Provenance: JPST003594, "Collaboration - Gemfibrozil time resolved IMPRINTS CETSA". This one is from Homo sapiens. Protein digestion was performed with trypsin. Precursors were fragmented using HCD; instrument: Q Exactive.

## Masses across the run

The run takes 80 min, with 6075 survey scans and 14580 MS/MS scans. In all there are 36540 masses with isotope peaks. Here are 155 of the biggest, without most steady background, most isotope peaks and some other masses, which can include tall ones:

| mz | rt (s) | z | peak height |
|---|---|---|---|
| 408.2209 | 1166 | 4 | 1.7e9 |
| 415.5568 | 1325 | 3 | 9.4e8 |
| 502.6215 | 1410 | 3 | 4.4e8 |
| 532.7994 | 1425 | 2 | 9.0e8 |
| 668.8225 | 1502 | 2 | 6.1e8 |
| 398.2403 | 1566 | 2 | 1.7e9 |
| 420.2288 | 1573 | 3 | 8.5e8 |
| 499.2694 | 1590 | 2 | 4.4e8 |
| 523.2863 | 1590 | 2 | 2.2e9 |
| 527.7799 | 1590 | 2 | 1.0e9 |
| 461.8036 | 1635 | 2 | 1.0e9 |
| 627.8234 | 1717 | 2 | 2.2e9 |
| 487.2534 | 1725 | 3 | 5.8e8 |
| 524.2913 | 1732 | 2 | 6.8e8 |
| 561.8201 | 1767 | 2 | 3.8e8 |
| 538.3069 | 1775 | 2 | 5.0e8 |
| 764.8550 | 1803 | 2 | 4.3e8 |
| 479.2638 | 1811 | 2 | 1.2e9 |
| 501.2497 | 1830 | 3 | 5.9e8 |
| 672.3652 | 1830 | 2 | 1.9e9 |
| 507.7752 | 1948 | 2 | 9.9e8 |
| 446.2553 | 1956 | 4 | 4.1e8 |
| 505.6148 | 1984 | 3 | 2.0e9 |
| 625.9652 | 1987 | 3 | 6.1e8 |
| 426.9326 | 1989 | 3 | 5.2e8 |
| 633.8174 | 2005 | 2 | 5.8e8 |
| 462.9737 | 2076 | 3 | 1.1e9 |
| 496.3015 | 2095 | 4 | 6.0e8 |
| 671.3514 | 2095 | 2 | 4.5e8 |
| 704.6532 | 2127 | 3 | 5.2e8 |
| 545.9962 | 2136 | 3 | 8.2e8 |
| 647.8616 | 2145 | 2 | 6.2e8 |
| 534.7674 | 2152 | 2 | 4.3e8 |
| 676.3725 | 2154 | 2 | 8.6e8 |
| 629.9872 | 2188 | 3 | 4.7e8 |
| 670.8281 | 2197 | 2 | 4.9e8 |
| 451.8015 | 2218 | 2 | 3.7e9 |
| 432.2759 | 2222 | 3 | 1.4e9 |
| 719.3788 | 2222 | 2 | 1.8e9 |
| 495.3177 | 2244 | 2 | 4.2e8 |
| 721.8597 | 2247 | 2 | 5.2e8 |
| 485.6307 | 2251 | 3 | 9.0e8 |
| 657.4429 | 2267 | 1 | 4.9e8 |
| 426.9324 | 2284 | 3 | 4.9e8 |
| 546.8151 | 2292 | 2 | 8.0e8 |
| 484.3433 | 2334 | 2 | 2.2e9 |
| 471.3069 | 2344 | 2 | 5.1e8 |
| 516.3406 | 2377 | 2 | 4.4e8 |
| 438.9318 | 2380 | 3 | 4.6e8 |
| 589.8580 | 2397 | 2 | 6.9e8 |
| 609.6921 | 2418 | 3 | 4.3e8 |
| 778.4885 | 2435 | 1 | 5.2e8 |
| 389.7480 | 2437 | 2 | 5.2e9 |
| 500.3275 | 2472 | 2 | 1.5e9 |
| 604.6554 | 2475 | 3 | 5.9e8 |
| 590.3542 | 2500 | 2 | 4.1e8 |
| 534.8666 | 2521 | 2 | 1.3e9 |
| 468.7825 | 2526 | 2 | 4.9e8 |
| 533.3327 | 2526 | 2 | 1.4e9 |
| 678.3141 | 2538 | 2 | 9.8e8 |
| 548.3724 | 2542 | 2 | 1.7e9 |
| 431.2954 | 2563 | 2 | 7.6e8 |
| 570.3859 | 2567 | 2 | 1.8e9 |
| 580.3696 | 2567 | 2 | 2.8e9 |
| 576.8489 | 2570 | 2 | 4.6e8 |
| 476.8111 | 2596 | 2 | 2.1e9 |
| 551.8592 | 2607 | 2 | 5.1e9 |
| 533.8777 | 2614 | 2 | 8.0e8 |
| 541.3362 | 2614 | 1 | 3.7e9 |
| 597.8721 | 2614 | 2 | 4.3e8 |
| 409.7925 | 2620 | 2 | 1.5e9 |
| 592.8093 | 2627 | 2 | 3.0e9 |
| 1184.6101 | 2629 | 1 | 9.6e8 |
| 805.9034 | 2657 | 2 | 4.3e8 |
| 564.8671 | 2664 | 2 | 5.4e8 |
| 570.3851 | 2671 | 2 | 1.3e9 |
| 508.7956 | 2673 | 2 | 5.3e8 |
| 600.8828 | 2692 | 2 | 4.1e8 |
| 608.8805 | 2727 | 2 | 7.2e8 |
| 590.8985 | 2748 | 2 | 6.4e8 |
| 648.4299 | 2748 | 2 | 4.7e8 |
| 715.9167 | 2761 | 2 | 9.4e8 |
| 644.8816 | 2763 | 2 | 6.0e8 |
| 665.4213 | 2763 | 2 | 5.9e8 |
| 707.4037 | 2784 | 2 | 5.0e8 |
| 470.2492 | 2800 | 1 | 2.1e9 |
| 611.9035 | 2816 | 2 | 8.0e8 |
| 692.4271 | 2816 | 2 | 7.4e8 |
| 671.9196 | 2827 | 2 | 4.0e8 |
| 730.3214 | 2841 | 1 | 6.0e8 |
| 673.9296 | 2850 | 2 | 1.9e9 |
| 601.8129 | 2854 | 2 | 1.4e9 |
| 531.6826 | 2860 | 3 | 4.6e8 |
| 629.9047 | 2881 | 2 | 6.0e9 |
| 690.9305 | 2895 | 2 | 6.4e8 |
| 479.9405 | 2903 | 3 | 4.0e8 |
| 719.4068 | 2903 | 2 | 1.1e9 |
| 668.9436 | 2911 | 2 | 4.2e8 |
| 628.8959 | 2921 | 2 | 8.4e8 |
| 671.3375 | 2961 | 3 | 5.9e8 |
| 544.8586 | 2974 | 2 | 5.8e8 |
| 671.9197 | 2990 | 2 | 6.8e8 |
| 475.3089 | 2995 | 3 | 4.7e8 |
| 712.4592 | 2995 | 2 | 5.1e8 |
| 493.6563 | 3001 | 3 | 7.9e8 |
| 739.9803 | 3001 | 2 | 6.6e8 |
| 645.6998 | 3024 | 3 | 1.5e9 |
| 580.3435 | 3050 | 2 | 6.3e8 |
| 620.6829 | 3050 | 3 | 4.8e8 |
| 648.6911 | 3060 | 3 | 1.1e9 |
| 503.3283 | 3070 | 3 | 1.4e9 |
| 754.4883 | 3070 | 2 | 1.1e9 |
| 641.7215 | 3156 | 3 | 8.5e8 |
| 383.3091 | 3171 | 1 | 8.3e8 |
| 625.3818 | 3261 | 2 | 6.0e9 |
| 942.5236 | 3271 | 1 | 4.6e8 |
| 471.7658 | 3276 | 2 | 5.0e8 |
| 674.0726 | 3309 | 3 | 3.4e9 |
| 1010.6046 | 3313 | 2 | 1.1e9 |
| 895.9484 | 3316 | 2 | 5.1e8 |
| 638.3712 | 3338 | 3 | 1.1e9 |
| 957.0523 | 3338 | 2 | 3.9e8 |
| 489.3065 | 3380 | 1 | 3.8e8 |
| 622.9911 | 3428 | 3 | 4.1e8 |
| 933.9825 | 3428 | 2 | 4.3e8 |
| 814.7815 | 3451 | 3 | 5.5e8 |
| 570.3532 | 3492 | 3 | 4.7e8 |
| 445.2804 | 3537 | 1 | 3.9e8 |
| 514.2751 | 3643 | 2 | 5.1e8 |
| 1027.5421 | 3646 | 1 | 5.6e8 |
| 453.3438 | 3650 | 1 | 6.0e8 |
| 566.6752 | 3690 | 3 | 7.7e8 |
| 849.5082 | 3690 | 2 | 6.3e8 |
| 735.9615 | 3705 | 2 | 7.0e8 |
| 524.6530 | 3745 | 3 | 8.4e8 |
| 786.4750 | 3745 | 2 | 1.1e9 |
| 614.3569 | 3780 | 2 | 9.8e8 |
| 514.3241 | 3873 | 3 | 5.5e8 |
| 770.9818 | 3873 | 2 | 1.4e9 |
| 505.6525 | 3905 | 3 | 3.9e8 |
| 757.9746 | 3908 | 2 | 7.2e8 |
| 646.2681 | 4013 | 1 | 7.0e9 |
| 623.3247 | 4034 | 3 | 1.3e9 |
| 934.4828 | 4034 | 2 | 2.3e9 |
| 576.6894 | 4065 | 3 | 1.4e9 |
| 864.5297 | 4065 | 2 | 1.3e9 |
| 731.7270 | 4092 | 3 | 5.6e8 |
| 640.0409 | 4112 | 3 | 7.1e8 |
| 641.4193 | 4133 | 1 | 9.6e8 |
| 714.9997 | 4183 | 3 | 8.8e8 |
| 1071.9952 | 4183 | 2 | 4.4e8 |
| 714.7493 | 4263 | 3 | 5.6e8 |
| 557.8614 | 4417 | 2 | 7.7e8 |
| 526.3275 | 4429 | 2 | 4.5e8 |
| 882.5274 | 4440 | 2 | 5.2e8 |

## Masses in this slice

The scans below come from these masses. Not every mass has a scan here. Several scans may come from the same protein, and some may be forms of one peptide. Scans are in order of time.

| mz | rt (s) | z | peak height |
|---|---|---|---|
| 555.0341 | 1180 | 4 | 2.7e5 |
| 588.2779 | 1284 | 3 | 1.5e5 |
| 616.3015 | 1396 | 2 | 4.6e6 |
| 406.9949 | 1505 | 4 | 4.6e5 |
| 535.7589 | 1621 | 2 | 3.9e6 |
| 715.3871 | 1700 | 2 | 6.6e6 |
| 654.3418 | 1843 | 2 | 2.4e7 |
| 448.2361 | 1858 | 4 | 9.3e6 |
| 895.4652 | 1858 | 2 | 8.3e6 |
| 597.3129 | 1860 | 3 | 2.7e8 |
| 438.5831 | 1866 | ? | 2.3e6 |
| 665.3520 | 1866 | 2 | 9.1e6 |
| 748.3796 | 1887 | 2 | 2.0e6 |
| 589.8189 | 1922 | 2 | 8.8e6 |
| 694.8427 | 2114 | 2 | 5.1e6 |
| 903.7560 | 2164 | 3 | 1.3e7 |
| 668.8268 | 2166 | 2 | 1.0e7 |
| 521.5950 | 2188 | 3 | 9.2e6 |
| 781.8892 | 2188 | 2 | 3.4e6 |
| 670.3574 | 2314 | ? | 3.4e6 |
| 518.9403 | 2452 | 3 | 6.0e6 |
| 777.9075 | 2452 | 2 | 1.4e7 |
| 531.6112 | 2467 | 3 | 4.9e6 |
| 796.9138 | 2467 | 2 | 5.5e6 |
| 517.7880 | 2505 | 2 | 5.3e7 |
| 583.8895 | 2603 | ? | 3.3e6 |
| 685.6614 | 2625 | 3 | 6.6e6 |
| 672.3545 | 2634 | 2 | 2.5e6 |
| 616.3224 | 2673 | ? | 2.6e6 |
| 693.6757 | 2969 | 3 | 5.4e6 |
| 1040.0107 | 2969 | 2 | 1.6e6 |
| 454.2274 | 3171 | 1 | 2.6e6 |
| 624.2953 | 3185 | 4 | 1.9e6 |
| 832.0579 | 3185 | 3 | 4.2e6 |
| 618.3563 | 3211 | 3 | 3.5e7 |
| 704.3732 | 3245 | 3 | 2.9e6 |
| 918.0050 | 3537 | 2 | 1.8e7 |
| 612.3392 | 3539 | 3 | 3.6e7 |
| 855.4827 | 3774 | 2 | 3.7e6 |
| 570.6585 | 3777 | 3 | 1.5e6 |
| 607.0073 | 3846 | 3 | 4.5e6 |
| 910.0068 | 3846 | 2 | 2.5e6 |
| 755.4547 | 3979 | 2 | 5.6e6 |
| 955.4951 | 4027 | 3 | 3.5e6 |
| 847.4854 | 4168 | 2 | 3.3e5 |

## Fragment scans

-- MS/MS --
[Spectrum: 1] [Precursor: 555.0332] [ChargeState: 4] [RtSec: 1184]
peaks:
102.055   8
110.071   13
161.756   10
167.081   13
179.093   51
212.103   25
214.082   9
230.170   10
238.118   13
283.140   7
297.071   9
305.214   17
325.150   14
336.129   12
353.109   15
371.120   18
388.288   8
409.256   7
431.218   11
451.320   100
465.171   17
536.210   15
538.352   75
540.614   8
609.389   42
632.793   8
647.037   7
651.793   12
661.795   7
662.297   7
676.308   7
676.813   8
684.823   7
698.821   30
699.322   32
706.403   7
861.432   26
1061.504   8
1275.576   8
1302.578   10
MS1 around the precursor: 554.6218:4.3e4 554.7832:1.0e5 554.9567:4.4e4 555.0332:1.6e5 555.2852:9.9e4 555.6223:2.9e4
Fragment matches: none
Top hit: none found

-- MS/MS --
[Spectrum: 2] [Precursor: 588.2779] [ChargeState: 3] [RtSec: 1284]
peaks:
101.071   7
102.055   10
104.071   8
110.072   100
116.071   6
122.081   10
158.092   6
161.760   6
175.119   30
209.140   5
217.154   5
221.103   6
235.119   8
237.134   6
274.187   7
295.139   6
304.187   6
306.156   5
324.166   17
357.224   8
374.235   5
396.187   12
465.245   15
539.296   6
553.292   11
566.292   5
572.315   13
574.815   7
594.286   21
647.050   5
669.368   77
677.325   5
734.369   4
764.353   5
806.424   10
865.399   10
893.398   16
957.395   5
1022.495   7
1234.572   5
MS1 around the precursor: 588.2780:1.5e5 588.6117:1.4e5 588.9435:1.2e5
Fragment matches:
y1 +R: 175.119
y2 +V: 274.187
y3 +T(-h2o): 357.224
y5 +SQ: 572.315
y6 +P: 669.368
y7 +H: 806.424
y9 +SE: 1022.495
b1 +(tmtpro)-C(cam): 465.245
b2 +E: 594.286
b5 +M(ox)SE: 957.395
y1-NH3: 158.092
y11-CH4SO: 1234.572
b3-CH4SO: 677.325
b4-CH4SO: 764.353
b5-CH4SO: 893.398
a2: 566.292
int(HP): 235.119
int(PSQT(-h2o)): 396.187
imm(Q): 101.071
imm(E): 102.055
imm(H): 110.072
Top hit: (tmtpro)-C(cam)EM(ox)SEHPSQT(-h2o)VR (prob. 0.80); else (tmtpro)-C(cam)EM(ox)SEHPS(-h2o)QTVR (prob. 0.10)
These differ only in where the modification sits.

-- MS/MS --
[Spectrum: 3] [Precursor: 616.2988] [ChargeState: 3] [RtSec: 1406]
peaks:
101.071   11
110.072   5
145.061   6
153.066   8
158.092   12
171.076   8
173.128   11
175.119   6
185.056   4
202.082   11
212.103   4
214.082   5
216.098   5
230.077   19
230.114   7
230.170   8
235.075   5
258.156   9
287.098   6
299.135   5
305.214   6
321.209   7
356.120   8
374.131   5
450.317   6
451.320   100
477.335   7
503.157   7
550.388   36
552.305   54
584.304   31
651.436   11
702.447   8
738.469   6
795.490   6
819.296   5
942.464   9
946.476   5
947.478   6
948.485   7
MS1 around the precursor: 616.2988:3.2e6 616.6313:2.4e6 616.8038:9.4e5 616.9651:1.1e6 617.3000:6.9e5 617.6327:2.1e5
Fragment matches: none
Top hit: unknown

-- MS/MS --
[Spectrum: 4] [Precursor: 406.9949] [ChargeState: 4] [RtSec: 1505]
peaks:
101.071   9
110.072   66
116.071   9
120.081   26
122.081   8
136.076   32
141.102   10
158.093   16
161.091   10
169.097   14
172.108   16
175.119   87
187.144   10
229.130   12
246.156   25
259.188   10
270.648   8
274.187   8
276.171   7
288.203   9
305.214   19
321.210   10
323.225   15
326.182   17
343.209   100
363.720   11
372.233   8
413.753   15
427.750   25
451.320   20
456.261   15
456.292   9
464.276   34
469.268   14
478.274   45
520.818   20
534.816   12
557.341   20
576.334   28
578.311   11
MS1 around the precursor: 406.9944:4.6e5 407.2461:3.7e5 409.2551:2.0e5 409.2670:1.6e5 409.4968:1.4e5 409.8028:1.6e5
Fragment matches:
y1 +R: 175.119
y2 +A: 246.156
y3 +P: 343.209
y3(2+): 172.108
y4 +I: 456.292
y5 +T: 557.341
b3(2+) +(tmtpro)-RHQ: 363.720
b4(2+) +Q: 427.750
b5(2+) +T: 478.274
b6(2+) +I: 534.816
y1-NH3: 158.093
y2-NH3: 229.130
y3-NH3: 326.182
b5-H2O(2+): 469.268
b7-H2O(2+): 576.334
int(PA-CO): 141.102
int(PA): 169.097
imm(Q): 101.071
imm(H): 110.072
cleaved tag: 305.214
Top hit: (tmtpro)-RHQQTITIPAR (prob. 0.99)

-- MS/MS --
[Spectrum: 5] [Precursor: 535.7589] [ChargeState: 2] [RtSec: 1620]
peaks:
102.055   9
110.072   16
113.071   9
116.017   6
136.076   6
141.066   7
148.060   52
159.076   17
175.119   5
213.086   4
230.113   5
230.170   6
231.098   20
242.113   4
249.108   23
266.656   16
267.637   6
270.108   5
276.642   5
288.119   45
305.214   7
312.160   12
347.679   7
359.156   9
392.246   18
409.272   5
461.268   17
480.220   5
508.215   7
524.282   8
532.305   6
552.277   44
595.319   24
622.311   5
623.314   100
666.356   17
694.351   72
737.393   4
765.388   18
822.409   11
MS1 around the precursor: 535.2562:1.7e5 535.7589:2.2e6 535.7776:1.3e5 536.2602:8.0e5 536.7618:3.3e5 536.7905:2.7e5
Fragment matches:
y1 +E: 148.060
y2 +T: 249.108
b1 +(tmtpro)-S: 392.246
b2 +C(cam): 552.277
b3 +A: 623.314
b4 +A: 694.351
b5 +A: 765.388
b6 +G: 822.409
y2-H2O: 231.098
y3-H2O: 288.119
y4-H2O: 359.156
a2: 524.282
a3: 595.319
a4: 666.356
a5: 737.393
int(GT-H2O): 141.066
int(GT): 159.076
int(AGT): 230.113
imm(E): 102.055
cleaved tag: 305.214
Top hit: (tmtpro)-SC(cam)AAAGTE (prob. 0.99)

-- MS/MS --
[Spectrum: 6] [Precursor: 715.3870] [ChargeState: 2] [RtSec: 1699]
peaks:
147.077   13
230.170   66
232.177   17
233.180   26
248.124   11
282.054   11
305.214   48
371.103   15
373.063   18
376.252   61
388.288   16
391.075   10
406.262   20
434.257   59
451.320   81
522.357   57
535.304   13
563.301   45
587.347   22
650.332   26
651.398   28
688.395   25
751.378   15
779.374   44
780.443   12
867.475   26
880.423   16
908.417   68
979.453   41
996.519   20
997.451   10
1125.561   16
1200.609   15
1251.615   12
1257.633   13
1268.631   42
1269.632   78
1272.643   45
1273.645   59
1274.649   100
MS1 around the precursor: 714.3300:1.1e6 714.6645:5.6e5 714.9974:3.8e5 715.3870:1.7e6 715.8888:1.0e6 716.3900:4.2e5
Fragment matches:
y1 +K(tmtpro): 451.320
y2 +A: 522.357
y3 +E: 651.398
y4 +E: 780.443
y5 +S: 867.475
y6 +E: 996.519
b1 +(tmtpro)-E: 434.257
b2 +E: 563.301
b3 +S: 650.332
b4 +E: 779.374
b5 +E: 908.417
b6 +A: 979.453
a1: 406.262
a2: 535.304
a4: 751.378
a5: 880.423
cleaved tag: 305.214
Top hit: (tmtpro)-EESEEAK(tmtpro) (prob. 0.99)

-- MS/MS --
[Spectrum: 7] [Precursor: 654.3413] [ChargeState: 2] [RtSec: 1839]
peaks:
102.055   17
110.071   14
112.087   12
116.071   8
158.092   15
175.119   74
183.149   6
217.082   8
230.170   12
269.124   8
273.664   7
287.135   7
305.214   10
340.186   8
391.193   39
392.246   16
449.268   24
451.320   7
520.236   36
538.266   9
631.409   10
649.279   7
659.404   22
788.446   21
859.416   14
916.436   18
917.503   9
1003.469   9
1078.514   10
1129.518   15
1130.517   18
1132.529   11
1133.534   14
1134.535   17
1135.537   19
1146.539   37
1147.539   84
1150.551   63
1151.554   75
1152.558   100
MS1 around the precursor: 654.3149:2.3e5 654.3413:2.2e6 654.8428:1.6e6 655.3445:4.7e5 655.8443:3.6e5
Fragment matches:
y1 +R: 175.119
y3 +SE: 391.193
y4 +E: 520.236
y5 +E: 649.279
y7 +PL: 859.416
y8 +G: 916.436
b1 +(tmtpro)-S: 392.246
b2 +G: 449.268
b4 +PL: 659.404
b5 +E: 788.446
y1-NH3: 158.092
y2-NH3: 287.135
a4: 631.409
int(PLE): 340.186
imm(E): 102.055
imm(R-NH3): 112.087
cleaved tag: 305.214
Top hit: (tmtpro)-SGPLEESER (prob. 0.99)

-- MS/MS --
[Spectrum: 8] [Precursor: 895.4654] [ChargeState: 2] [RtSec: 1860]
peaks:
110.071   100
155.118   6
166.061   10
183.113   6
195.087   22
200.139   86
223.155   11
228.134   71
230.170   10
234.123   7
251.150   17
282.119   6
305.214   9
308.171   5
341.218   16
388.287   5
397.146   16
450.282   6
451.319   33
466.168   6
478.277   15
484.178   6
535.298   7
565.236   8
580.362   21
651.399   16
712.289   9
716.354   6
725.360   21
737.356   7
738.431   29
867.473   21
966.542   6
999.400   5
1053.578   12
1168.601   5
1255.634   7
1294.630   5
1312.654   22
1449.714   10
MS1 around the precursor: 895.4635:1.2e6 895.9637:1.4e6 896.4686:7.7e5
Fragment matches:
y1 +K(tmtpro): 451.319
y2 +E: 580.362
y3 +A: 651.399
y4 +S: 738.431
y5 +E: 867.473
y6 +V: 966.542
y7 +S: 1053.578
y8 +D: 1168.601
y9 +S: 1255.634
y10 +G: 1312.654
y11 +H: 1449.714
y11(2+): 725.360
b2 +NI: 228.134
b3 +I: 341.218
b4 +H: 478.277
b5 +G: 535.298
b7 +SD: 737.356
y11-H2O(2+): 716.354
a2: 200.139
a4: 450.282
int(HG): 195.087
int(IH-CO): 223.155
int(IH): 251.150
int(HGS): 282.119
int(IHG): 308.171
int(HGSD): 397.146
imm(H): 110.071
cleaved tag: 305.214
Top hit: NIIHGSDSVESAEK(tmtpro) (prob. 0.99)

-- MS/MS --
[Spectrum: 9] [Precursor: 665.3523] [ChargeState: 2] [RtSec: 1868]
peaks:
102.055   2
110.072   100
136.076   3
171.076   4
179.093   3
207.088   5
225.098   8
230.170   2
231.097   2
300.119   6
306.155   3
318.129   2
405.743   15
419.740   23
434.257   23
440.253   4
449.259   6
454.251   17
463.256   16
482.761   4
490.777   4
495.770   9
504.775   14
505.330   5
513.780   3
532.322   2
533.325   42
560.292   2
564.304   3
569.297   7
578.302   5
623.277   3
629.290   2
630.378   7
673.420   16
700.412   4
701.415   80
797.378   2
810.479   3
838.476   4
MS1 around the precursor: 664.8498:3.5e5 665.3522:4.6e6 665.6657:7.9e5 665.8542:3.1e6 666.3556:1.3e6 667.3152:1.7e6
Fragment matches:
y6: 629.290
y8 +PA: 797.378
b1 +(tmtpro)-E: 434.257
b2 +V: 533.325
b3 +P: 630.378
b4 +A: 701.415
b5 +H: 838.476
b5(2+): 419.740
b6(2+) +S: 463.256
b7(2+) +T: 513.780
b8(2+) +E: 578.302
b6-H2O(2+): 454.251
b7-H2O(2+): 504.775
b8-H2O(2+): 569.297
a2: 505.330
a4: 673.420
a5: 810.479
int(HS-H2O): 207.088
int(HS): 225.098
int(TE): 231.097
int(STE-H2O): 300.119
int(PAH): 306.155
int(STE): 318.129
int(PAHSTE): 623.277
imm(E): 102.055
imm(H): 110.072
Top hit: (tmtpro)-EVPAHSTEVG (prob. 0.99)

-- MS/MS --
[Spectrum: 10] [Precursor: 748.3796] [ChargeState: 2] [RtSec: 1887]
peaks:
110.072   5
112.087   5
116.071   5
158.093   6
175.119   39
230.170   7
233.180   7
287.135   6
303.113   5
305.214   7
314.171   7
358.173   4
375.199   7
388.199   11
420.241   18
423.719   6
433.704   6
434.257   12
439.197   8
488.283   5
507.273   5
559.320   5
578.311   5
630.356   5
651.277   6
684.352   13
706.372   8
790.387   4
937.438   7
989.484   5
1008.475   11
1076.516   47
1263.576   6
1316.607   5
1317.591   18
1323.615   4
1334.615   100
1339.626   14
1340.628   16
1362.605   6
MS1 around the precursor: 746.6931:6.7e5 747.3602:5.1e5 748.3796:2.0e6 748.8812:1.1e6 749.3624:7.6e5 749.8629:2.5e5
Fragment matches:
y1 +R: 175.119
y3 +AE: 375.199
y4 +I: 488.283
y5 +A: 559.320
y6 +A: 630.356
y7 +C(cam): 790.387
y9 +AQ: 989.484
y10 +S: 1076.516
b1 +(tmtpro)-D: 420.241
b2 +S: 507.273
b3 +A: 578.311
b4 +Q: 706.372
b6 +C(cam)A: 937.438
b7 +A: 1008.475
y1-NH3: 158.093
y2-NH3: 287.135
y3-NH3: 358.173
int(C(cam)AA): 303.113
int(IAE): 314.171
imm(R-NH3): 112.087
cleaved tag: 305.214
Top hit: (tmtpro)-DSAQC(cam)AAIAER (prob. 0.99)

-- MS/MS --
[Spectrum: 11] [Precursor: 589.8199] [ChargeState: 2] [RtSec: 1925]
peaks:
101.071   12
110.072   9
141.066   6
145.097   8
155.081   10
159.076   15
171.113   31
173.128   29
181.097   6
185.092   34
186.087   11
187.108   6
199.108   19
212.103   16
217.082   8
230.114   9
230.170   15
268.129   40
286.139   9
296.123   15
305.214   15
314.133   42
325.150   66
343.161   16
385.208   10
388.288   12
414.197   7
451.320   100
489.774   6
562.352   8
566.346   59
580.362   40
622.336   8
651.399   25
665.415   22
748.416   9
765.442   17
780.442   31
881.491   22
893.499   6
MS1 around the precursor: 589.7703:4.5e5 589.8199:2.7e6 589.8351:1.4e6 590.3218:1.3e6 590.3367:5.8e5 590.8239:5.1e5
Fragment matches:
y1 +K(tmtpro): 451.320
y2 +E: 580.362
y3 +A: 651.399
y4 +N: 765.442
y6 +GA: 893.499
b2 +(ac)-AA: 185.092
b3 +T: 286.139
b4 +G: 343.161
b5 +A: 414.197
y2-H2O: 562.352
y4-NH3: 748.416
b3-H2O: 268.129
b4-H2O: 325.150
int(TG-H2O): 141.066
int(TG): 159.076
int(AN): 186.087
int(ATG-H2O): 212.103
int(ATG): 230.114
cleaved tag: 305.214
Top hit: (ac)-AATGANAEK(tmtpro) (prob. 0.99)

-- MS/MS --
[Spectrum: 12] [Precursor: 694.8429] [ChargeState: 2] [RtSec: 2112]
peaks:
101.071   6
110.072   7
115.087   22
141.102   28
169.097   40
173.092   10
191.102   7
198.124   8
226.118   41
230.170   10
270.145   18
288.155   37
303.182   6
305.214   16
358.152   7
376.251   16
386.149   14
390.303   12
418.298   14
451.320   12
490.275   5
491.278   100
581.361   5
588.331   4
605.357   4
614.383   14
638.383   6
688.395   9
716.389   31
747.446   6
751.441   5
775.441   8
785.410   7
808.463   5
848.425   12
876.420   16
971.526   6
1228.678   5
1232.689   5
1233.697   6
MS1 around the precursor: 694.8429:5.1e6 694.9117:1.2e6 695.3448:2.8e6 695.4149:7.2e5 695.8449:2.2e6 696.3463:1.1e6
Fragment matches:
y2 +AT: 191.102
y3 +P: 288.155
b1 +(tmtpro)-A: 376.251
b2 +D: 491.278
b3 +P: 588.331
b4 +Q: 716.389
b5 +C(cam): 876.420
y2-H2O: 173.092
y3-H2O: 270.145
a4: 688.395
a5: 848.425
int(PA-CO): 141.102
int(PA): 169.097
int(PQ-CO): 198.124
int(PQ): 226.118
int(PQC(cam)): 386.149
imm(Q): 101.071
cleaved tag: 305.214
Top hit: (tmtpro)-ADPQC(cam)PQPAT (prob. 0.99)

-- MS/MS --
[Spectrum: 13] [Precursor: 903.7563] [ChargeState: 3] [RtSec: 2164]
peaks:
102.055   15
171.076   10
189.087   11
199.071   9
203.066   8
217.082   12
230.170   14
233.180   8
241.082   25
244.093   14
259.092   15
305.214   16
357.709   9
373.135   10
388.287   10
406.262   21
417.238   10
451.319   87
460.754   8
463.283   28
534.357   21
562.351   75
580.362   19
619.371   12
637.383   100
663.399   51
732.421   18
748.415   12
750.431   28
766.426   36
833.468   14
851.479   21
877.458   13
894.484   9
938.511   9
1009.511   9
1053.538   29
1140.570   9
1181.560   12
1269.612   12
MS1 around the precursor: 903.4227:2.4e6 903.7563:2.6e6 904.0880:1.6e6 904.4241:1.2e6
Fragment matches:
y1 +K(tmtpro): 451.319
y2 +E: 580.362
y3 +G: 637.383
y4 +E: 766.426
y5 +Q: 894.484
y6 +D: 1009.511
y8 +GD: 1181.560
b1 +(tmtpro)-T: 406.262
b2 +G: 463.283
b3 +V: 562.351
b4 +T: 663.399
b5 +S: 750.431
b6 +T: 851.479
b7 +S: 938.511
b8 +D: 1053.538
b9 +S: 1140.570
b10 +E: 1269.612
y3-H2O: 619.371
y4-H2O: 748.415
y5-NH3: 877.458
b5-H2O: 732.421
b6-H2O: 833.468
a3: 534.357
int(TS-H2O): 171.076
int(TS): 189.087
int(SE-H2O): 199.071
int(SD): 203.066
int(SE): 217.082
int(EE-H2O): 241.082
int(DQ): 244.093
int(EE): 259.092
int(DQE): 373.135
imm(E): 102.055
cleaved tag: 305.214
Top hit: (tmtpro)-TGVTSTSDSEEEGDDQEGEK(tmtpro) as its M+1 isotope (prob. 0.99)

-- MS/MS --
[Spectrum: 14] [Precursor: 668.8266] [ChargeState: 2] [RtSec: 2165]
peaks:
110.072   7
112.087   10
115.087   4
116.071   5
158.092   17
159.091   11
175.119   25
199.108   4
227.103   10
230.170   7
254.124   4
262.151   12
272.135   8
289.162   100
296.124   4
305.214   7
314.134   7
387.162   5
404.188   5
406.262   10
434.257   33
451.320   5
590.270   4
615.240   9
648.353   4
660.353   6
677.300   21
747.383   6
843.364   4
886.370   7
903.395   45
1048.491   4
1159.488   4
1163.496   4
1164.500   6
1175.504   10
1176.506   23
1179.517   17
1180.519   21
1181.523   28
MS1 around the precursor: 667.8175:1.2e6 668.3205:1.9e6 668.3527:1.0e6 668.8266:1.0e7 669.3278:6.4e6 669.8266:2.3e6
Fragment matches:
y1 +R: 175.119
y3 +GG: 289.162
y4 +D: 404.188
y5 +W: 590.270
y6 +S: 677.300
y8 +PE: 903.395
b1 +(tmtpro)-E: 434.257
b3 +PE: 660.353
b4 +S: 747.383
b6 +WD: 1048.491
y1-NH3: 158.092
y3-NH3: 272.135
y4-NH3: 387.162
y8-NH3: 886.370
a1: 406.262
int(PE-CO): 199.108
int(PE): 227.103
int(PES-H2O): 296.124
int(PES): 314.134
int(PESWD): 615.240
imm(R-NH3): 112.087
imm(W): 159.091
cleaved tag: 305.214
Top hit: (tmtpro)-EPESWDGGR (prob. 0.99)

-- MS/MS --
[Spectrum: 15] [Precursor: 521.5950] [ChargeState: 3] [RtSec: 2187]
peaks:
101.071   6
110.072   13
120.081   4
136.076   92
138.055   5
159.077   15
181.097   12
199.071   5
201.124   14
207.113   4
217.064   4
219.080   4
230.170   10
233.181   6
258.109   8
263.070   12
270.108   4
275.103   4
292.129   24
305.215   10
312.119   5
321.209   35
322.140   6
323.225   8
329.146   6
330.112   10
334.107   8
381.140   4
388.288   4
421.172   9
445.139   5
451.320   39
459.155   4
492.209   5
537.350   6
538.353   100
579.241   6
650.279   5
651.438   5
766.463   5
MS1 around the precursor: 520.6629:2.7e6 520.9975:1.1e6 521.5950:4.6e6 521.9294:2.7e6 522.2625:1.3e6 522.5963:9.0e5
Fragment matches:
y1 +K(tmtpro): 451.320
y2 +S: 538.353
y3 +I: 651.438
y4 +D: 766.463
b2 +SA: 159.077
b3 +Y: 322.140
b5 +QE: 579.241
b6 +A: 650.279
int(IS): 201.124
int(AM(ox)): 219.080
int(QE): 258.109
int(M(ox)D): 263.070
int(YQ): 292.129
int(QEA): 329.146
int(AM(ox)D): 334.107
int(YQE): 421.172
int(AYQE): 492.209
imm(Q): 101.071
imm(Y): 136.076
cleaved tag: 305.215
Top hit: SAYQEAM(ox)DISK(tmtpro) (prob. 0.99)

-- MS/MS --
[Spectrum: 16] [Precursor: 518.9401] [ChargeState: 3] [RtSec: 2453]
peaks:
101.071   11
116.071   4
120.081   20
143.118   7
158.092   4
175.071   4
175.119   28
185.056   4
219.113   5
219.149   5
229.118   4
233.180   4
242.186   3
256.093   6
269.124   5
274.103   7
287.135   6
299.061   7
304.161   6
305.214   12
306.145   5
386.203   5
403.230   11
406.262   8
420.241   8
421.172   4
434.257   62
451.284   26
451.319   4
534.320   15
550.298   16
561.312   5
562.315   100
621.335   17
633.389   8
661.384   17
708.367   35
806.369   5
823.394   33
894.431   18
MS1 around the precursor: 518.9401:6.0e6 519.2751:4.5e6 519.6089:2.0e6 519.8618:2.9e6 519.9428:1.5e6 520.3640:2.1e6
Fragment matches:
y1 +R: 175.119
y2 +E: 304.161
y3 +V: 403.230
y4 +F: 550.298
y5 +A: 621.335
y6 +S: 708.367
y7 +N(deam): 823.394
y8 +A: 894.431
b1 +(tmtpro)-E: 434.257
b2 +Q: 562.315
b3 +V: 661.384
y1-NH3: 158.092
y2-NH3: 287.135
y3-NH3: 386.203
y7-NH3: 806.369
a1: 406.262
a2: 534.320
a3: 633.389
int(AF): 219.113
int(VE): 229.118
int(AN(deam)S-H2O): 256.093
int(AN(deam)S): 274.103
int(SAF): 306.145
int(N(deam)SAF): 421.172
imm(Q): 101.071
imm(F): 120.081
cleaved tag: 305.214
Top hit: (tmtpro)-EQVAN(deam)SAFVER (prob. 0.99)

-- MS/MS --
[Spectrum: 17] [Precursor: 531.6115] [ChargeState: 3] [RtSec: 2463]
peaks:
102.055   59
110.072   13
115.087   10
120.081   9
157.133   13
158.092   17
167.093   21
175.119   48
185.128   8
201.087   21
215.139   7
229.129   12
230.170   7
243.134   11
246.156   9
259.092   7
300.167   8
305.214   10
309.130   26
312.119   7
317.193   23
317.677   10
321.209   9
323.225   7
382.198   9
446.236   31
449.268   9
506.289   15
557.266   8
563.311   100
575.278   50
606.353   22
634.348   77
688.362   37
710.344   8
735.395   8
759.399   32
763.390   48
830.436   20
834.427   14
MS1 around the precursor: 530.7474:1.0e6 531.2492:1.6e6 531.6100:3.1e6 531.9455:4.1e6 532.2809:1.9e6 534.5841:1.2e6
Fragment matches:
y1 +R: 175.119
y2 +A: 246.156
y3 +A: 317.193
y4 +E: 446.236
y5 +E: 575.278
y6 +L: 688.362
y7 +A: 759.399
y8 +A: 830.436
b2 +(tmtpro)-GS: 449.268
b3 +G: 506.289
b4 +G: 563.311
b5 +A: 634.348
b6 +E: 763.390
b7 +A: 834.427
y1-NH3: 158.092
y2-NH3: 229.129
y3-NH3: 300.167
y5-H2O: 557.266
a5: 606.353
a6: 735.395
int(AL-CO): 157.133
int(AL): 185.128
int(AE): 201.087
int(LE-CO): 215.139
int(LE): 243.134
int(EE): 259.092
imm(E): 102.055
cleaved tag: 305.214
Top hit: (tmtpro)-GSGGAEAALEEAAR (prob. 0.99)

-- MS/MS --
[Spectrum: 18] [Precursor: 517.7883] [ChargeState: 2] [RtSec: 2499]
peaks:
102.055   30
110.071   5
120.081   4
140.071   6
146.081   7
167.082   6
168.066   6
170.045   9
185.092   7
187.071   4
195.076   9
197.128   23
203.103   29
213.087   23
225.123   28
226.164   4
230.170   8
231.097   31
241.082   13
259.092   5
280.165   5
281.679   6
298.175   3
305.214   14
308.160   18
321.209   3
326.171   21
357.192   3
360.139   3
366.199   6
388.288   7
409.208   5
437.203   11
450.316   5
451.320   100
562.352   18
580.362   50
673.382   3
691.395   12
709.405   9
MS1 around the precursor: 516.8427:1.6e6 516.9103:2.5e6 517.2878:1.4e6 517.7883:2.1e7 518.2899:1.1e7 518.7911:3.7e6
Fragment matches: none
Top hit: not identified

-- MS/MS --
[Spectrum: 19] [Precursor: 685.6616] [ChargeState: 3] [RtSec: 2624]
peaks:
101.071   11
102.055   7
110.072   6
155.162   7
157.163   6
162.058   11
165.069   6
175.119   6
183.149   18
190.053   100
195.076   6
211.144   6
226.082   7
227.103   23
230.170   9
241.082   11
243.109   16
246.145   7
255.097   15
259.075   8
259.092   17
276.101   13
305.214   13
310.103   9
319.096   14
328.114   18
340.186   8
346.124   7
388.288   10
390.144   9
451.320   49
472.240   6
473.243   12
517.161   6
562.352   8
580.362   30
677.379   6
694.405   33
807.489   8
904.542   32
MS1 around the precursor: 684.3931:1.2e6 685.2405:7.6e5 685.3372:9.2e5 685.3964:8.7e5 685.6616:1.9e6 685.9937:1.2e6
Fragment matches:
y1 +K(tmtpro): 451.320
y2 +E: 580.362
y3 +N: 694.405
y4 +L: 807.489
y5 +P: 904.542
b1 +(ac)-M(ox): 190.053
b2 +E: 319.096
y2-H2O: 562.352
y3-NH3: 677.379
b2-CH4SO: 255.097
b4-H2O: 517.161
a1: 162.058
int(PL-CO): 183.149
int(PL): 211.144
int(EE-H2O): 241.082
int(NQ): 243.109
int(EE): 259.092
int(QM(ox)): 276.101
int(EES-H2O): 328.114
int(EES): 346.124
int(NQM(ox)): 390.144
imm(Q): 101.071
imm(E): 102.055
cleaved tag: 305.214
Top hit: (ac)-M(ox)EESVNQM(ox)QPLNEK(tmtpro) (prob. 0.99)

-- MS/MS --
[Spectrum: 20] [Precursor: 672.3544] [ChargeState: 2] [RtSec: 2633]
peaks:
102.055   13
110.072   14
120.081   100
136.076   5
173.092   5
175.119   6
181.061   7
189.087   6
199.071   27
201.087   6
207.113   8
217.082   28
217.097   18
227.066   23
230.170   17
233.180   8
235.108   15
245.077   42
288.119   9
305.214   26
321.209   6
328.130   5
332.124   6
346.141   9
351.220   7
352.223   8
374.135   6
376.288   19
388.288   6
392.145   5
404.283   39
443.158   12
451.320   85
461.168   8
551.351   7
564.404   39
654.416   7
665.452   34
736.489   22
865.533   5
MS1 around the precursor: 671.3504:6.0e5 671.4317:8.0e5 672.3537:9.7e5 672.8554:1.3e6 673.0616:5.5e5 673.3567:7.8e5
Fragment matches:
y1 +K(tmtpro): 451.320
y2 +L: 564.404
y3 +T: 665.452
y4 +A: 736.489
y5 +E: 865.533
b2 +ED: 245.077
b3 +F: 392.145
b2-H2O: 227.066
b3-H2O: 374.135
b4-H2O: 461.168
a1: 102.055
a2: 217.082
int(AT): 173.092
int(EA): 201.087
int(FS-CO): 207.113
int(FS-H2O): 217.097
int(FS): 235.108
int(SEA): 288.119
imm(F): 120.081
cleaved tag: 305.214
Top hit: EDFSEATLK(tmtpro) (prob. 0.99)

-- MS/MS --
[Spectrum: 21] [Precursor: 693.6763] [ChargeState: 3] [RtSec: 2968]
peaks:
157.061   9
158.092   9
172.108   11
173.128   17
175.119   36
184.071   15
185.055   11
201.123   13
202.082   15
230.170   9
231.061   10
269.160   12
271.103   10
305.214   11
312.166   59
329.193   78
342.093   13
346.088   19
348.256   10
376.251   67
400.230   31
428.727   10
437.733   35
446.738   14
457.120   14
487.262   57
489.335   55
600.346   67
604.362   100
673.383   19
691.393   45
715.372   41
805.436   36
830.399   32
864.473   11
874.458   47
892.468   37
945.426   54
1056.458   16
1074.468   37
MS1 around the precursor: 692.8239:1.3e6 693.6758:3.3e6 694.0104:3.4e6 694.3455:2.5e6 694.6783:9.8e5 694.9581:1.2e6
Fragment matches:
y1 +R: 175.119
y3 +PG: 329.193
y4 +A: 400.230
y5 +S: 487.262
y6 +L: 600.346
y7 +D: 715.372
y8 +D: 830.399
y9 +N(deam): 945.426
y10 +E: 1074.468
b1 +(tmtpro)-A: 376.251
b2 +L: 489.335
b3 +D: 604.362
b4 +S: 691.393
b5 +N: 805.436
b6 +S: 892.468
y1-NH3: 158.092
y3-NH3: 312.166
y10-H2O: 1056.458
b4-H2O: 673.383
b6-H2O: 874.458
a1: 348.256
a6: 864.473
int(SL-CO): 173.128
int(SN-H2O): 184.071
int(SL): 201.123
int(SN): 202.082
int(N(deam)D): 231.061
int(N(deam)DD): 346.088
cleaved tag: 305.214
Top hit: (tmtpro)-ALDSNSLEN(deam)DDLSAPGR (prob. 0.99)

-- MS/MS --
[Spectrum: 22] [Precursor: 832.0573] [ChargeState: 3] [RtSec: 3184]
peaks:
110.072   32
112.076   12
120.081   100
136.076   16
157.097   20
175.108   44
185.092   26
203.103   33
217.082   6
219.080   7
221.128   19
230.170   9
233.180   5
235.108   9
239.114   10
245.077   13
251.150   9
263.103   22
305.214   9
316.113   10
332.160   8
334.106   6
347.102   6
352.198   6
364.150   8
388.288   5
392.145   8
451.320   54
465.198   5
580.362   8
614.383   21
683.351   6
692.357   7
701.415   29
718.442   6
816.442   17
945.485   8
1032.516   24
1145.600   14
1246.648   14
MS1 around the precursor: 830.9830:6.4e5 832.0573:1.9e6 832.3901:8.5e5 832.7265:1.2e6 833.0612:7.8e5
Fragment matches:
y1 +K(tmtpro): 451.320
y2 +Y: 614.383
y3 +S: 701.415
y4 +D: 816.442
y5 +E: 945.485
y6 +S: 1032.516
y7 +L: 1145.600
y8 +T: 1246.648
y9(2+) +H: 692.357
b2 +TT: 203.103
b4 +FD: 465.198
y9-H2O(2+): 683.351
b2-H2O: 185.092
b3-H2O: 332.160
a2: 175.108
int(SE): 217.082
int(AM(ox)): 219.080
int(FD-CO): 235.108
int(HT): 239.114
int(DE): 245.077
int(LH): 251.150
int(FD): 263.103
int(DEA): 316.113
int(M(ox)AD): 334.106
int(LHT): 352.198
int(TFD): 364.150
int(FDE): 392.145
imm(H): 110.072
imm(F): 120.081
imm(Y): 136.076
cleaved tag: 305.214
Top hit: TTFDEAM(ox)ADLHTLSEDSYK(tmtpro) (prob. 0.99)

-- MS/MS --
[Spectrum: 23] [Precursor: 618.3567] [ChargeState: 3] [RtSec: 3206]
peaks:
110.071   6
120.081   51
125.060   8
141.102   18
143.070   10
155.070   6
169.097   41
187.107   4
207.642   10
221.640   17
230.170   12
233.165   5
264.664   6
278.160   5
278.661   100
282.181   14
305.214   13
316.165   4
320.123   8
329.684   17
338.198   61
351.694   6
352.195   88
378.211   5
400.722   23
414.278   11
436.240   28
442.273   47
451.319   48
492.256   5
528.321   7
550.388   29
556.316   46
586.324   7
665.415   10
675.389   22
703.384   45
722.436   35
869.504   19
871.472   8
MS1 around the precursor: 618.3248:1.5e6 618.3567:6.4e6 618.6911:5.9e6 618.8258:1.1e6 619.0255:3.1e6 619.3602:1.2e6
Fragment matches:
y1 +K(tmtpro): 451.319
y2 +V: 550.388
y3 +D: 665.415
y4 +G: 722.436
y5 +F: 869.504
b1 +(tmtpro)-H: 442.273
b1(2+): 221.640
b2 +N: 556.316
b2(2+): 278.661
b3 +F: 703.384
b3(2+): 352.195
b4(2+) +P: 400.722
b5 +A: 871.472
b5(2+): 436.240
a1: 414.278
a2: 528.321
a3: 675.389
int(PA-CO): 141.102
int(PA): 169.097
int(PAL): 282.181
int(FPA): 316.165
int(FGD): 320.123
imm(H): 110.071
imm(F): 120.081
cleaved tag: 305.214
Top hit: (tmtpro)-HNFPALFGDVK(tmtpro) (prob. 0.99)

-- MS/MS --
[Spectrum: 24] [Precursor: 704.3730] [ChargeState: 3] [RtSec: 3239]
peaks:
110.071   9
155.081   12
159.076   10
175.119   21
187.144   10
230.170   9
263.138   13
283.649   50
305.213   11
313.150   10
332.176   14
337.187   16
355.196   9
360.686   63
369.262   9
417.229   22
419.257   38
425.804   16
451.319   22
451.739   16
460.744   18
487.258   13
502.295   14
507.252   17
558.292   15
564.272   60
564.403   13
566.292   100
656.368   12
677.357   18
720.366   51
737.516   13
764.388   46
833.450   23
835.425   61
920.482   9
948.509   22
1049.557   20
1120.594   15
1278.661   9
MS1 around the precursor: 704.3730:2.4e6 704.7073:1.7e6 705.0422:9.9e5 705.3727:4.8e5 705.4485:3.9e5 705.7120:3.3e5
Fragment matches:
y1 +R: 175.119
y5: 507.252
y6 +G: 564.272
y7 +L: 677.357
y8 +S: 764.388
y9 +A: 835.425
y10 +L: 948.509
y11 +T: 1049.557
y12 +A: 1120.594
y14 +SA: 1278.661
b1 +(tmtpro)-N: 419.257
b2 +M(ox): 566.292
b4 +PG: 720.366
b5 +L: 833.450
b6 +S: 920.482
b2-CH4SO: 502.295
b4-CH4SO: 656.368
int(PG): 155.081
int(SA): 159.076
int(PGLS): 355.196
cleaved tag: 305.213
Top hit: (tmtpro)-NM(ox)PGLSAATLASLGGTSSR (prob. 0.99)

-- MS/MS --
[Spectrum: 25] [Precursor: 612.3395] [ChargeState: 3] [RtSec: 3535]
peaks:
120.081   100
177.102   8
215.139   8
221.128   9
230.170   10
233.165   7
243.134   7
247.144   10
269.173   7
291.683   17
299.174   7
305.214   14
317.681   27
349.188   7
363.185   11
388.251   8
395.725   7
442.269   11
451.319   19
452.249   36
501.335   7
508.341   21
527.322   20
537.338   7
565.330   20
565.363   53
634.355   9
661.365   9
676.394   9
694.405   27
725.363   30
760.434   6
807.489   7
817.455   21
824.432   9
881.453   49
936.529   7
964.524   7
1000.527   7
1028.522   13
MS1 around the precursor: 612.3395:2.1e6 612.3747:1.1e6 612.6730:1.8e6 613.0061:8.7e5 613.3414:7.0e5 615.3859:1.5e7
Fragment matches:
y1 +K(tmtpro): 451.319
y2 +G: 508.341
y3 +G: 565.363
y4 +E: 694.405
y5 +L: 807.489
b1 +(tmtpro)-M(ox): 452.249
b2 +I: 565.330
b3 +C(cam): 725.363
b4 +V: 824.432
b5 +G: 881.453
b6 +F: 1028.522
y4-H2O: 676.394
b2-CH4SO: 501.335
b3-CH4SO: 661.365
b4-CH4SO: 760.434
b5-CH4SO: 817.455
b6-CH4SO: 964.524
a2: 537.338
a6: 1000.527
int(LE-CO): 215.139
int(LE): 243.134
imm(F): 120.081
cleaved tag: 305.214
Top hit: (tmtpro)-M(ox)IC(cam)VGFLEGGK(tmtpro) (prob. 0.99)

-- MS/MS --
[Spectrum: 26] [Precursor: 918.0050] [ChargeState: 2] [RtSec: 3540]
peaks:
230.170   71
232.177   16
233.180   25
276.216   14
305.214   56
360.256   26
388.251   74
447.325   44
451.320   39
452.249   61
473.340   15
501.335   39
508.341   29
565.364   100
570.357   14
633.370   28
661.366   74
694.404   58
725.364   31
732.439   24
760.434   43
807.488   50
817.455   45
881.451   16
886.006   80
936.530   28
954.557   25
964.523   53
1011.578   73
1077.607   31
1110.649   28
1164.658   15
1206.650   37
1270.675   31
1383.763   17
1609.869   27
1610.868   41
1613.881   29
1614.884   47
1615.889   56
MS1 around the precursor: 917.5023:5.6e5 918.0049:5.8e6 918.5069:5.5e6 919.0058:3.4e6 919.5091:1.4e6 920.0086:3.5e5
Same neutral mass as scan 25, at another charge and at about the same time. The peaks in common include that scan's b1, b3, b5, y1, y2, y3, y4 and y5.
Fragment matches:
y1 +K(tmtpro): 451.320
y2 +G: 508.341
y3 +G: 565.364
y4 +E: 694.404
y5 +L: 807.488
y6 +F: 954.557
y7 +G: 1011.578
y8 +V: 1110.649
y9 +C(cam): 1270.675
y10 +I: 1383.763
b1 +(tmtpro)-M(ox): 452.249
b3 +IC(cam): 725.364
b5 +VG: 881.451
b2-CH4SO: 501.335
b3-CH4SO: 661.366
b4-CH4SO: 760.434
b5-CH4SO: 817.455
b6-CH4SO: 964.523
b7-CH4SO: 1077.607
b8-CH4SO: 1206.650
p-CH4SO(2+): 886.006
cleaved tag: 305.214
Top hit: (tmtpro)-M(ox)IC(cam)VGFLEGGK(tmtpro) (prob. 0.99)

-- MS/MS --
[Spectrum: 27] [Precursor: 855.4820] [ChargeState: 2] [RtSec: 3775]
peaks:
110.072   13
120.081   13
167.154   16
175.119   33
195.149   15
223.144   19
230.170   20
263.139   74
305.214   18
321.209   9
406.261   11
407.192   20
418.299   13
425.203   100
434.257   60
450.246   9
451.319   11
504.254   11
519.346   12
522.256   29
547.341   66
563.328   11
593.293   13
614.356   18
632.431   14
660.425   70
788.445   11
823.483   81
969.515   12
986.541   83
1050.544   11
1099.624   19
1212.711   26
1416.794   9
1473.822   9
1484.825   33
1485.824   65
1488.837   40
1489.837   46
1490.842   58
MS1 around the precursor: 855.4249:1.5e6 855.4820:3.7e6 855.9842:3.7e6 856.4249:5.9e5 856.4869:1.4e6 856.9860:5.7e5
Fragment matches:
y1 +R: 175.119
y4 +GFA: 450.246
y5 +L: 563.328
y10: 1050.544
b1 +(tmtpro)-E: 434.257
b2 +L: 547.341
b3 +L: 660.425
y10-CH4SO: 986.541
y11-CH4SO: 1099.624
y12-CH4SO: 1212.711
a1: 406.261
a2: 519.346
a3: 632.431
p-CH4SO(2+): 823.483
imm(F): 120.081
cleaved tag: 305.214
Top hit: (tmtpro)-ELLPGSVM(ox)LGFAR (prob. 0.98)

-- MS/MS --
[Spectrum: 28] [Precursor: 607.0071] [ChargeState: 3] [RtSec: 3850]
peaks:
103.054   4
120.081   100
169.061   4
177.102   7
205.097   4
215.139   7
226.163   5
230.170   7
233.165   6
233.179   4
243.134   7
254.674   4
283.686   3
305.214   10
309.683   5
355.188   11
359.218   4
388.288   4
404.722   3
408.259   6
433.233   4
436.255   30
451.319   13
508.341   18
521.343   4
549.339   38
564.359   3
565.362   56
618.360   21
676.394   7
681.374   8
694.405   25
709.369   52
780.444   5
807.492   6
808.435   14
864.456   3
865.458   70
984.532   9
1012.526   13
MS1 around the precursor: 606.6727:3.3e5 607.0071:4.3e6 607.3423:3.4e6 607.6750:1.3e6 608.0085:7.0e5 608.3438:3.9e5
Against scan 26, the neutral mass is about 16.00 Da lighter. Shared peaks include that scan's y1, y2, y3, y4 and y5. Shifted by that mass: scan 26's b1 to 436.255, b3 to 709.369, b5 to 865.458.
Fragment matches:
y1 +K(tmtpro): 451.319
y1(2+): 226.163
y2 +G: 508.341
y2(2+): 254.674
y3 +G: 565.362
y4 +E: 694.405
y5 +L: 807.492
b1 +(tmtpro)-M: 436.255
b2 +I: 549.339
b3 +C(cam): 709.369
b4 +V: 808.435
b5 +G: 865.458
b6 +F: 1012.526
y4-H2O: 676.394
a1: 408.259
a2: 521.343
a3: 681.374
a4: 780.444
a6: 984.532
int(GF-CO): 177.102
int(GF): 205.097
int(LE-CO): 215.139
int(LE): 243.134
imm(F): 120.081
cleaved tag: 305.214
Top hit: (tmtpro)-MIC(cam)VGFLEGGK(tmtpro) (prob. 0.99)

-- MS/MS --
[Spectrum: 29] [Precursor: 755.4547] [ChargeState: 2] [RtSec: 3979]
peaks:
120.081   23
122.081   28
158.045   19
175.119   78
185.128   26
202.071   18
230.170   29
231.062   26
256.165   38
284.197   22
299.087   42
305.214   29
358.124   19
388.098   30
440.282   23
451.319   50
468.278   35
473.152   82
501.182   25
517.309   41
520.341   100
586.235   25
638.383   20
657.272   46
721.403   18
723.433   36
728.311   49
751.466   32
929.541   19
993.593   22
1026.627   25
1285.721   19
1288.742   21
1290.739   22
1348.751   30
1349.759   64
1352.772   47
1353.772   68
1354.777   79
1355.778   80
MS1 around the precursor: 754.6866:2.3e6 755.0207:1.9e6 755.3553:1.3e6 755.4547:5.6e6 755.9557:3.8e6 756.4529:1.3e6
Fragment matches:
y1 +R: 175.119
y5: 517.309
y9: 929.541
b1 +(tmtpro)-Y: 468.278
b3 +LG: 638.383
b4 +L: 751.466
b6 +LE: 993.593
a1: 440.282
cleaved tag: 305.214
Top hit: (tmtpro)-YLGLLELSAAR (prob. 0.99)

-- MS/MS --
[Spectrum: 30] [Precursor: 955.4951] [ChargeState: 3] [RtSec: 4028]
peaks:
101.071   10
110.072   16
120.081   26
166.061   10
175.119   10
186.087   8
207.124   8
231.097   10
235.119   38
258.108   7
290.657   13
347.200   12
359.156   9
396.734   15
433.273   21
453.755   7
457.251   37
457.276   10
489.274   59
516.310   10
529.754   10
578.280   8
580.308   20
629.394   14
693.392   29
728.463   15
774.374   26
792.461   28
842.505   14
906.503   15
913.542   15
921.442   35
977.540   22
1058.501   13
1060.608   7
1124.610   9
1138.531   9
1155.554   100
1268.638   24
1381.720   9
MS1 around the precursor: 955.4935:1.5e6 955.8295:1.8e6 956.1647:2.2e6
Fragment matches:
y1 +R: 175.119
y4 +GPQ: 457.251
y7 +STE: 774.374
y8 +F: 921.442
y9 +H: 1058.501
y9(2+): 529.754
y10 +P: 1155.554
y10(2+): 578.280
y11 +L: 1268.638
y12 +I: 1381.720
b1 +(tmtpro)-Q: 433.273
b2 +M(ox): 580.308
b3 +L: 693.392
b4 +V: 792.461
b5 +N: 906.503
b6 +A: 977.540
b7 +F: 1124.610
y10-NH3: 1138.531
b2-CH4SO: 516.310
b3-CH4SO: 629.394
b4-CH4SO: 728.463
b5-CH4SO: 842.505
b6-CH4SO: 913.542
b7-CH4SO: 1060.608
int(NA): 186.087
int(PH-CO): 207.124
int(TE): 231.097
int(PH): 235.119
int(EQ): 258.108
int(TEQ): 359.156
imm(Q): 101.071
imm(H): 110.072
imm(F): 120.081
Top hit: (tmtpro)-QM(ox)LVNAFTEQILPHFSTEGPQR as its M+1 isotope (prob. 0.99)

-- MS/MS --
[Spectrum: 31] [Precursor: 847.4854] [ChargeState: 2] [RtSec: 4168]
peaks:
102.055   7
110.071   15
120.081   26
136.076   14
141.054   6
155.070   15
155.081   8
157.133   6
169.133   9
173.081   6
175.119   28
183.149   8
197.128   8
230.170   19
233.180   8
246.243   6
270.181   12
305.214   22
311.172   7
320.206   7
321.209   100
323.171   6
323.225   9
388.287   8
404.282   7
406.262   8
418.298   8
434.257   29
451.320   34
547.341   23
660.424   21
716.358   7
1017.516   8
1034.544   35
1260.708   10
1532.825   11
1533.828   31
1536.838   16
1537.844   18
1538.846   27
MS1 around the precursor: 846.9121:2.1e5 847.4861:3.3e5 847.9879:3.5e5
Compared with scan 27, the neutral mass is about 15.99 Da lighter. The peaks in common include scan 27's b1, b2, b3 and y1. Moved by the same mass: that scan's y10 to 1034.544.
Fragment matches:
y1 +R: 175.119
y10: 1034.544
y12 +LL: 1260.708
b1 +(tmtpro)-E: 434.257
b2 +L: 547.341
b3 +L: 660.424
y10-NH3: 1017.516
a1: 406.262
imm(E): 102.055
imm(F): 120.081
cleaved tag: 305.214
Top hit: (tmtpro)-ELLPGSVMLGFAR (prob. 0.90)

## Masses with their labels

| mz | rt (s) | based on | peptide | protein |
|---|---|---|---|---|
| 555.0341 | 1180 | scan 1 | not assigned | - |
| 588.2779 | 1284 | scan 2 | (tmtpro)-C(cam)EM(ox)SEHPSQT(-h2o)VR (site uncertain) | LRRFIP1 |
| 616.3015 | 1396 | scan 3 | not assigned | - |
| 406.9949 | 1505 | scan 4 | (tmtpro)-RHQQTITIPAR | C3 of Bos taurus, a contaminant |
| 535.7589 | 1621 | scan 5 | (tmtpro)-SC(cam)AAAGTE | Trypsin (P00761) of Sus scrofa, a contaminant |
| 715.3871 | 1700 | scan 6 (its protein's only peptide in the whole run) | (tmtpro)-EESEEAK(tmtpro) | NEFL (or a close relative) (rests on one peptide) |
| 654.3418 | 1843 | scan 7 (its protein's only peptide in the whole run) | (tmtpro)-SGPLEESER | CCDC9 (rests on one peptide) |
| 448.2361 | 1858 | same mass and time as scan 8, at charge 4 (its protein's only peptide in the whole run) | NIIHGSDSVESAEK(tmtpro) | NME1 (rests on one peptide) |
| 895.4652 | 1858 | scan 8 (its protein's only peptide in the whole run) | NIIHGSDSVESAEK(tmtpro) | NME1 (rests on one peptide) |
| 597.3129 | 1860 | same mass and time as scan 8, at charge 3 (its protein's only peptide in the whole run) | NIIHGSDSVESAEK(tmtpro) | NME1 (rests on one peptide) |
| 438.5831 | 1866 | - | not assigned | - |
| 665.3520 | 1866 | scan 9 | (tmtpro)-EVPAHSTEVG | LRRFIP1 |
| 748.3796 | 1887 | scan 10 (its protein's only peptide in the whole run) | (tmtpro)-DSAQC(cam)AAIAER | NUDCD1 (rests on one peptide) |
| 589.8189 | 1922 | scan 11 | (ac)-AATGANAEK(tmtpro) | UPP1 |
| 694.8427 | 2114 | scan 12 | (tmtpro)-ADPQC(cam)PQPAT | C3 of Bos taurus, a contaminant |
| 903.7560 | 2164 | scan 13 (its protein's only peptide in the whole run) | (tmtpro)-TGVTSTSDSEEEGDDQEGEK(tmtpro) as its M+1 isotope | PSIP1 (rests on one peptide) |
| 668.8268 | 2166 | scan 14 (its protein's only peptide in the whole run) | (tmtpro)-EPESWDGGR | ARHGEF35 (or a close relative) (rests on one peptide) |
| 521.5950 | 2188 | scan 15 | SAYQEAM(ox)DISK(tmtpro) | SFN |
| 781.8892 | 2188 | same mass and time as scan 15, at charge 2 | SAYQEAM(ox)DISK(tmtpro) | SFN |
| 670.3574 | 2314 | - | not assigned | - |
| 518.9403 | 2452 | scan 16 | (tmtpro)-EQVAN(deam)SAFVER | HSP90AB1 (or a close relative) |
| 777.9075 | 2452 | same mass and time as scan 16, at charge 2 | (tmtpro)-EQVAN(deam)SAFVER | HSP90AB1 (or a close relative) |
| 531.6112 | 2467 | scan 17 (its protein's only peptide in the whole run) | (tmtpro)-GSGGAEAALEEAAR | MBLAC1 (rests on one peptide) |
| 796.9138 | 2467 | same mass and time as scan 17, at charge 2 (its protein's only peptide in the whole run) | (tmtpro)-GSGGAEAALEEAAR | MBLAC1 (rests on one peptide) |
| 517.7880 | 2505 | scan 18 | not assigned | - |
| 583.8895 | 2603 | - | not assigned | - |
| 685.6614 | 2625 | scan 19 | (ac)-M(ox)EESVNQM(ox)QPLNEK(tmtpro) | RO60 |
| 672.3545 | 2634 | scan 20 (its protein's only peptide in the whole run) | EDFSEATLK(tmtpro) | TP53I3 (rests on one peptide) |
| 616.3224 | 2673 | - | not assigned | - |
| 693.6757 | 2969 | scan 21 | (tmtpro)-ALDSNSLEN(deam)DDLSAPGR | LRRFIP1 |
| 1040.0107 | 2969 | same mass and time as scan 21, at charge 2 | (tmtpro)-ALDSNSLEN(deam)DDLSAPGR | LRRFIP1 |
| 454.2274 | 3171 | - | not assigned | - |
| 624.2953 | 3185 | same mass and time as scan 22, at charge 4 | TTFDEAM(ox)ADLHTLSEDSYK(tmtpro) | SFN |
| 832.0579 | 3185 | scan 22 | TTFDEAM(ox)ADLHTLSEDSYK(tmtpro) | SFN |
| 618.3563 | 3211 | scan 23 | (tmtpro)-HNFPALFGDVK(tmtpro) | UPP1 |
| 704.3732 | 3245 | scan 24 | (tmtpro)-NM(ox)PGLSAATLASLGGTSSR | LRRFIP1 |
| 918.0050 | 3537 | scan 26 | (tmtpro)-M(ox)IC(cam)VGFLEGGK(tmtpro) | Trypsin (P00761) of Sus scrofa, a contaminant |
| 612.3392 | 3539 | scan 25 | (tmtpro)-M(ox)IC(cam)VGFLEGGK(tmtpro) | Trypsin (P00761) of Sus scrofa, a contaminant |
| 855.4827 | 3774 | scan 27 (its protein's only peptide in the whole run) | (tmtpro)-ELLPGSVM(ox)LGFAR | IFI35 (rests on one peptide) |
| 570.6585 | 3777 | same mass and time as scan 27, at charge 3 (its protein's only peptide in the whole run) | (tmtpro)-ELLPGSVM(ox)LGFAR | IFI35 (rests on one peptide) |
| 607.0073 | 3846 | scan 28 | (tmtpro)-MIC(cam)VGFLEGGK(tmtpro) | Trypsin (P00761) of Sus scrofa, a contaminant |
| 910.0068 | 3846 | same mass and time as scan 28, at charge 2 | (tmtpro)-MIC(cam)VGFLEGGK(tmtpro) | Trypsin (P00761) of Sus scrofa, a contaminant |
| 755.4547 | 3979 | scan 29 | (tmtpro)-YLGLLELSAAR | PFKP |
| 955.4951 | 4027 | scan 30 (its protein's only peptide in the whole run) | (tmtpro)-QM(ox)LVNAFTEQILPHFSTEGPQR as its M+1 isotope | TP53I3 (rests on one peptide) |
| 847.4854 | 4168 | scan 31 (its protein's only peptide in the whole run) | (tmtpro)-ELLPGSVMLGFAR | IFI35 (rests on one peptide) |

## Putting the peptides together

- Scans 2, 9, 21 and 24: 4 peptides of Leucine-rich repeat flightless-interacting protein 1 (LRRFIP1, Q32MZ4). These scans cover residues 99-117, 486-495, 750-761 and 763-779 of its 808 residues.
- Scans 4 and 12: 2 peptides of Complement C3 (C3, Q2UVX4, Bos taurus), a common contaminant. These scans cover residues 656-665 and 880-890 of its 1661 residues.
- Scans 5, 25, 26 and 28: 2 peptides of Trypsin (P00761, Sus scrofa), a common contaminant. These scans cover residues 116-123 and 168-178 of its 231 residues.
- Scans 11 and 23: 2 peptides of Uridine phosphorylase 1 (UPP1, Q16831). These scans cover residues 2-10 and 44-54 of its 310 residues.
- Scans 15 and 22: 2 peptides of 14-3-3 protein sigma (SFN, P31947). These scans cover residues 149-159 and 196-214 of its 248 residues.
- Scans 20 and 30: 2 peptides of Quinone oxidoreductase PIG3 (TP53I3, Q53FA7). These scans cover residues 195-203 and 275-296 of its 332 residues.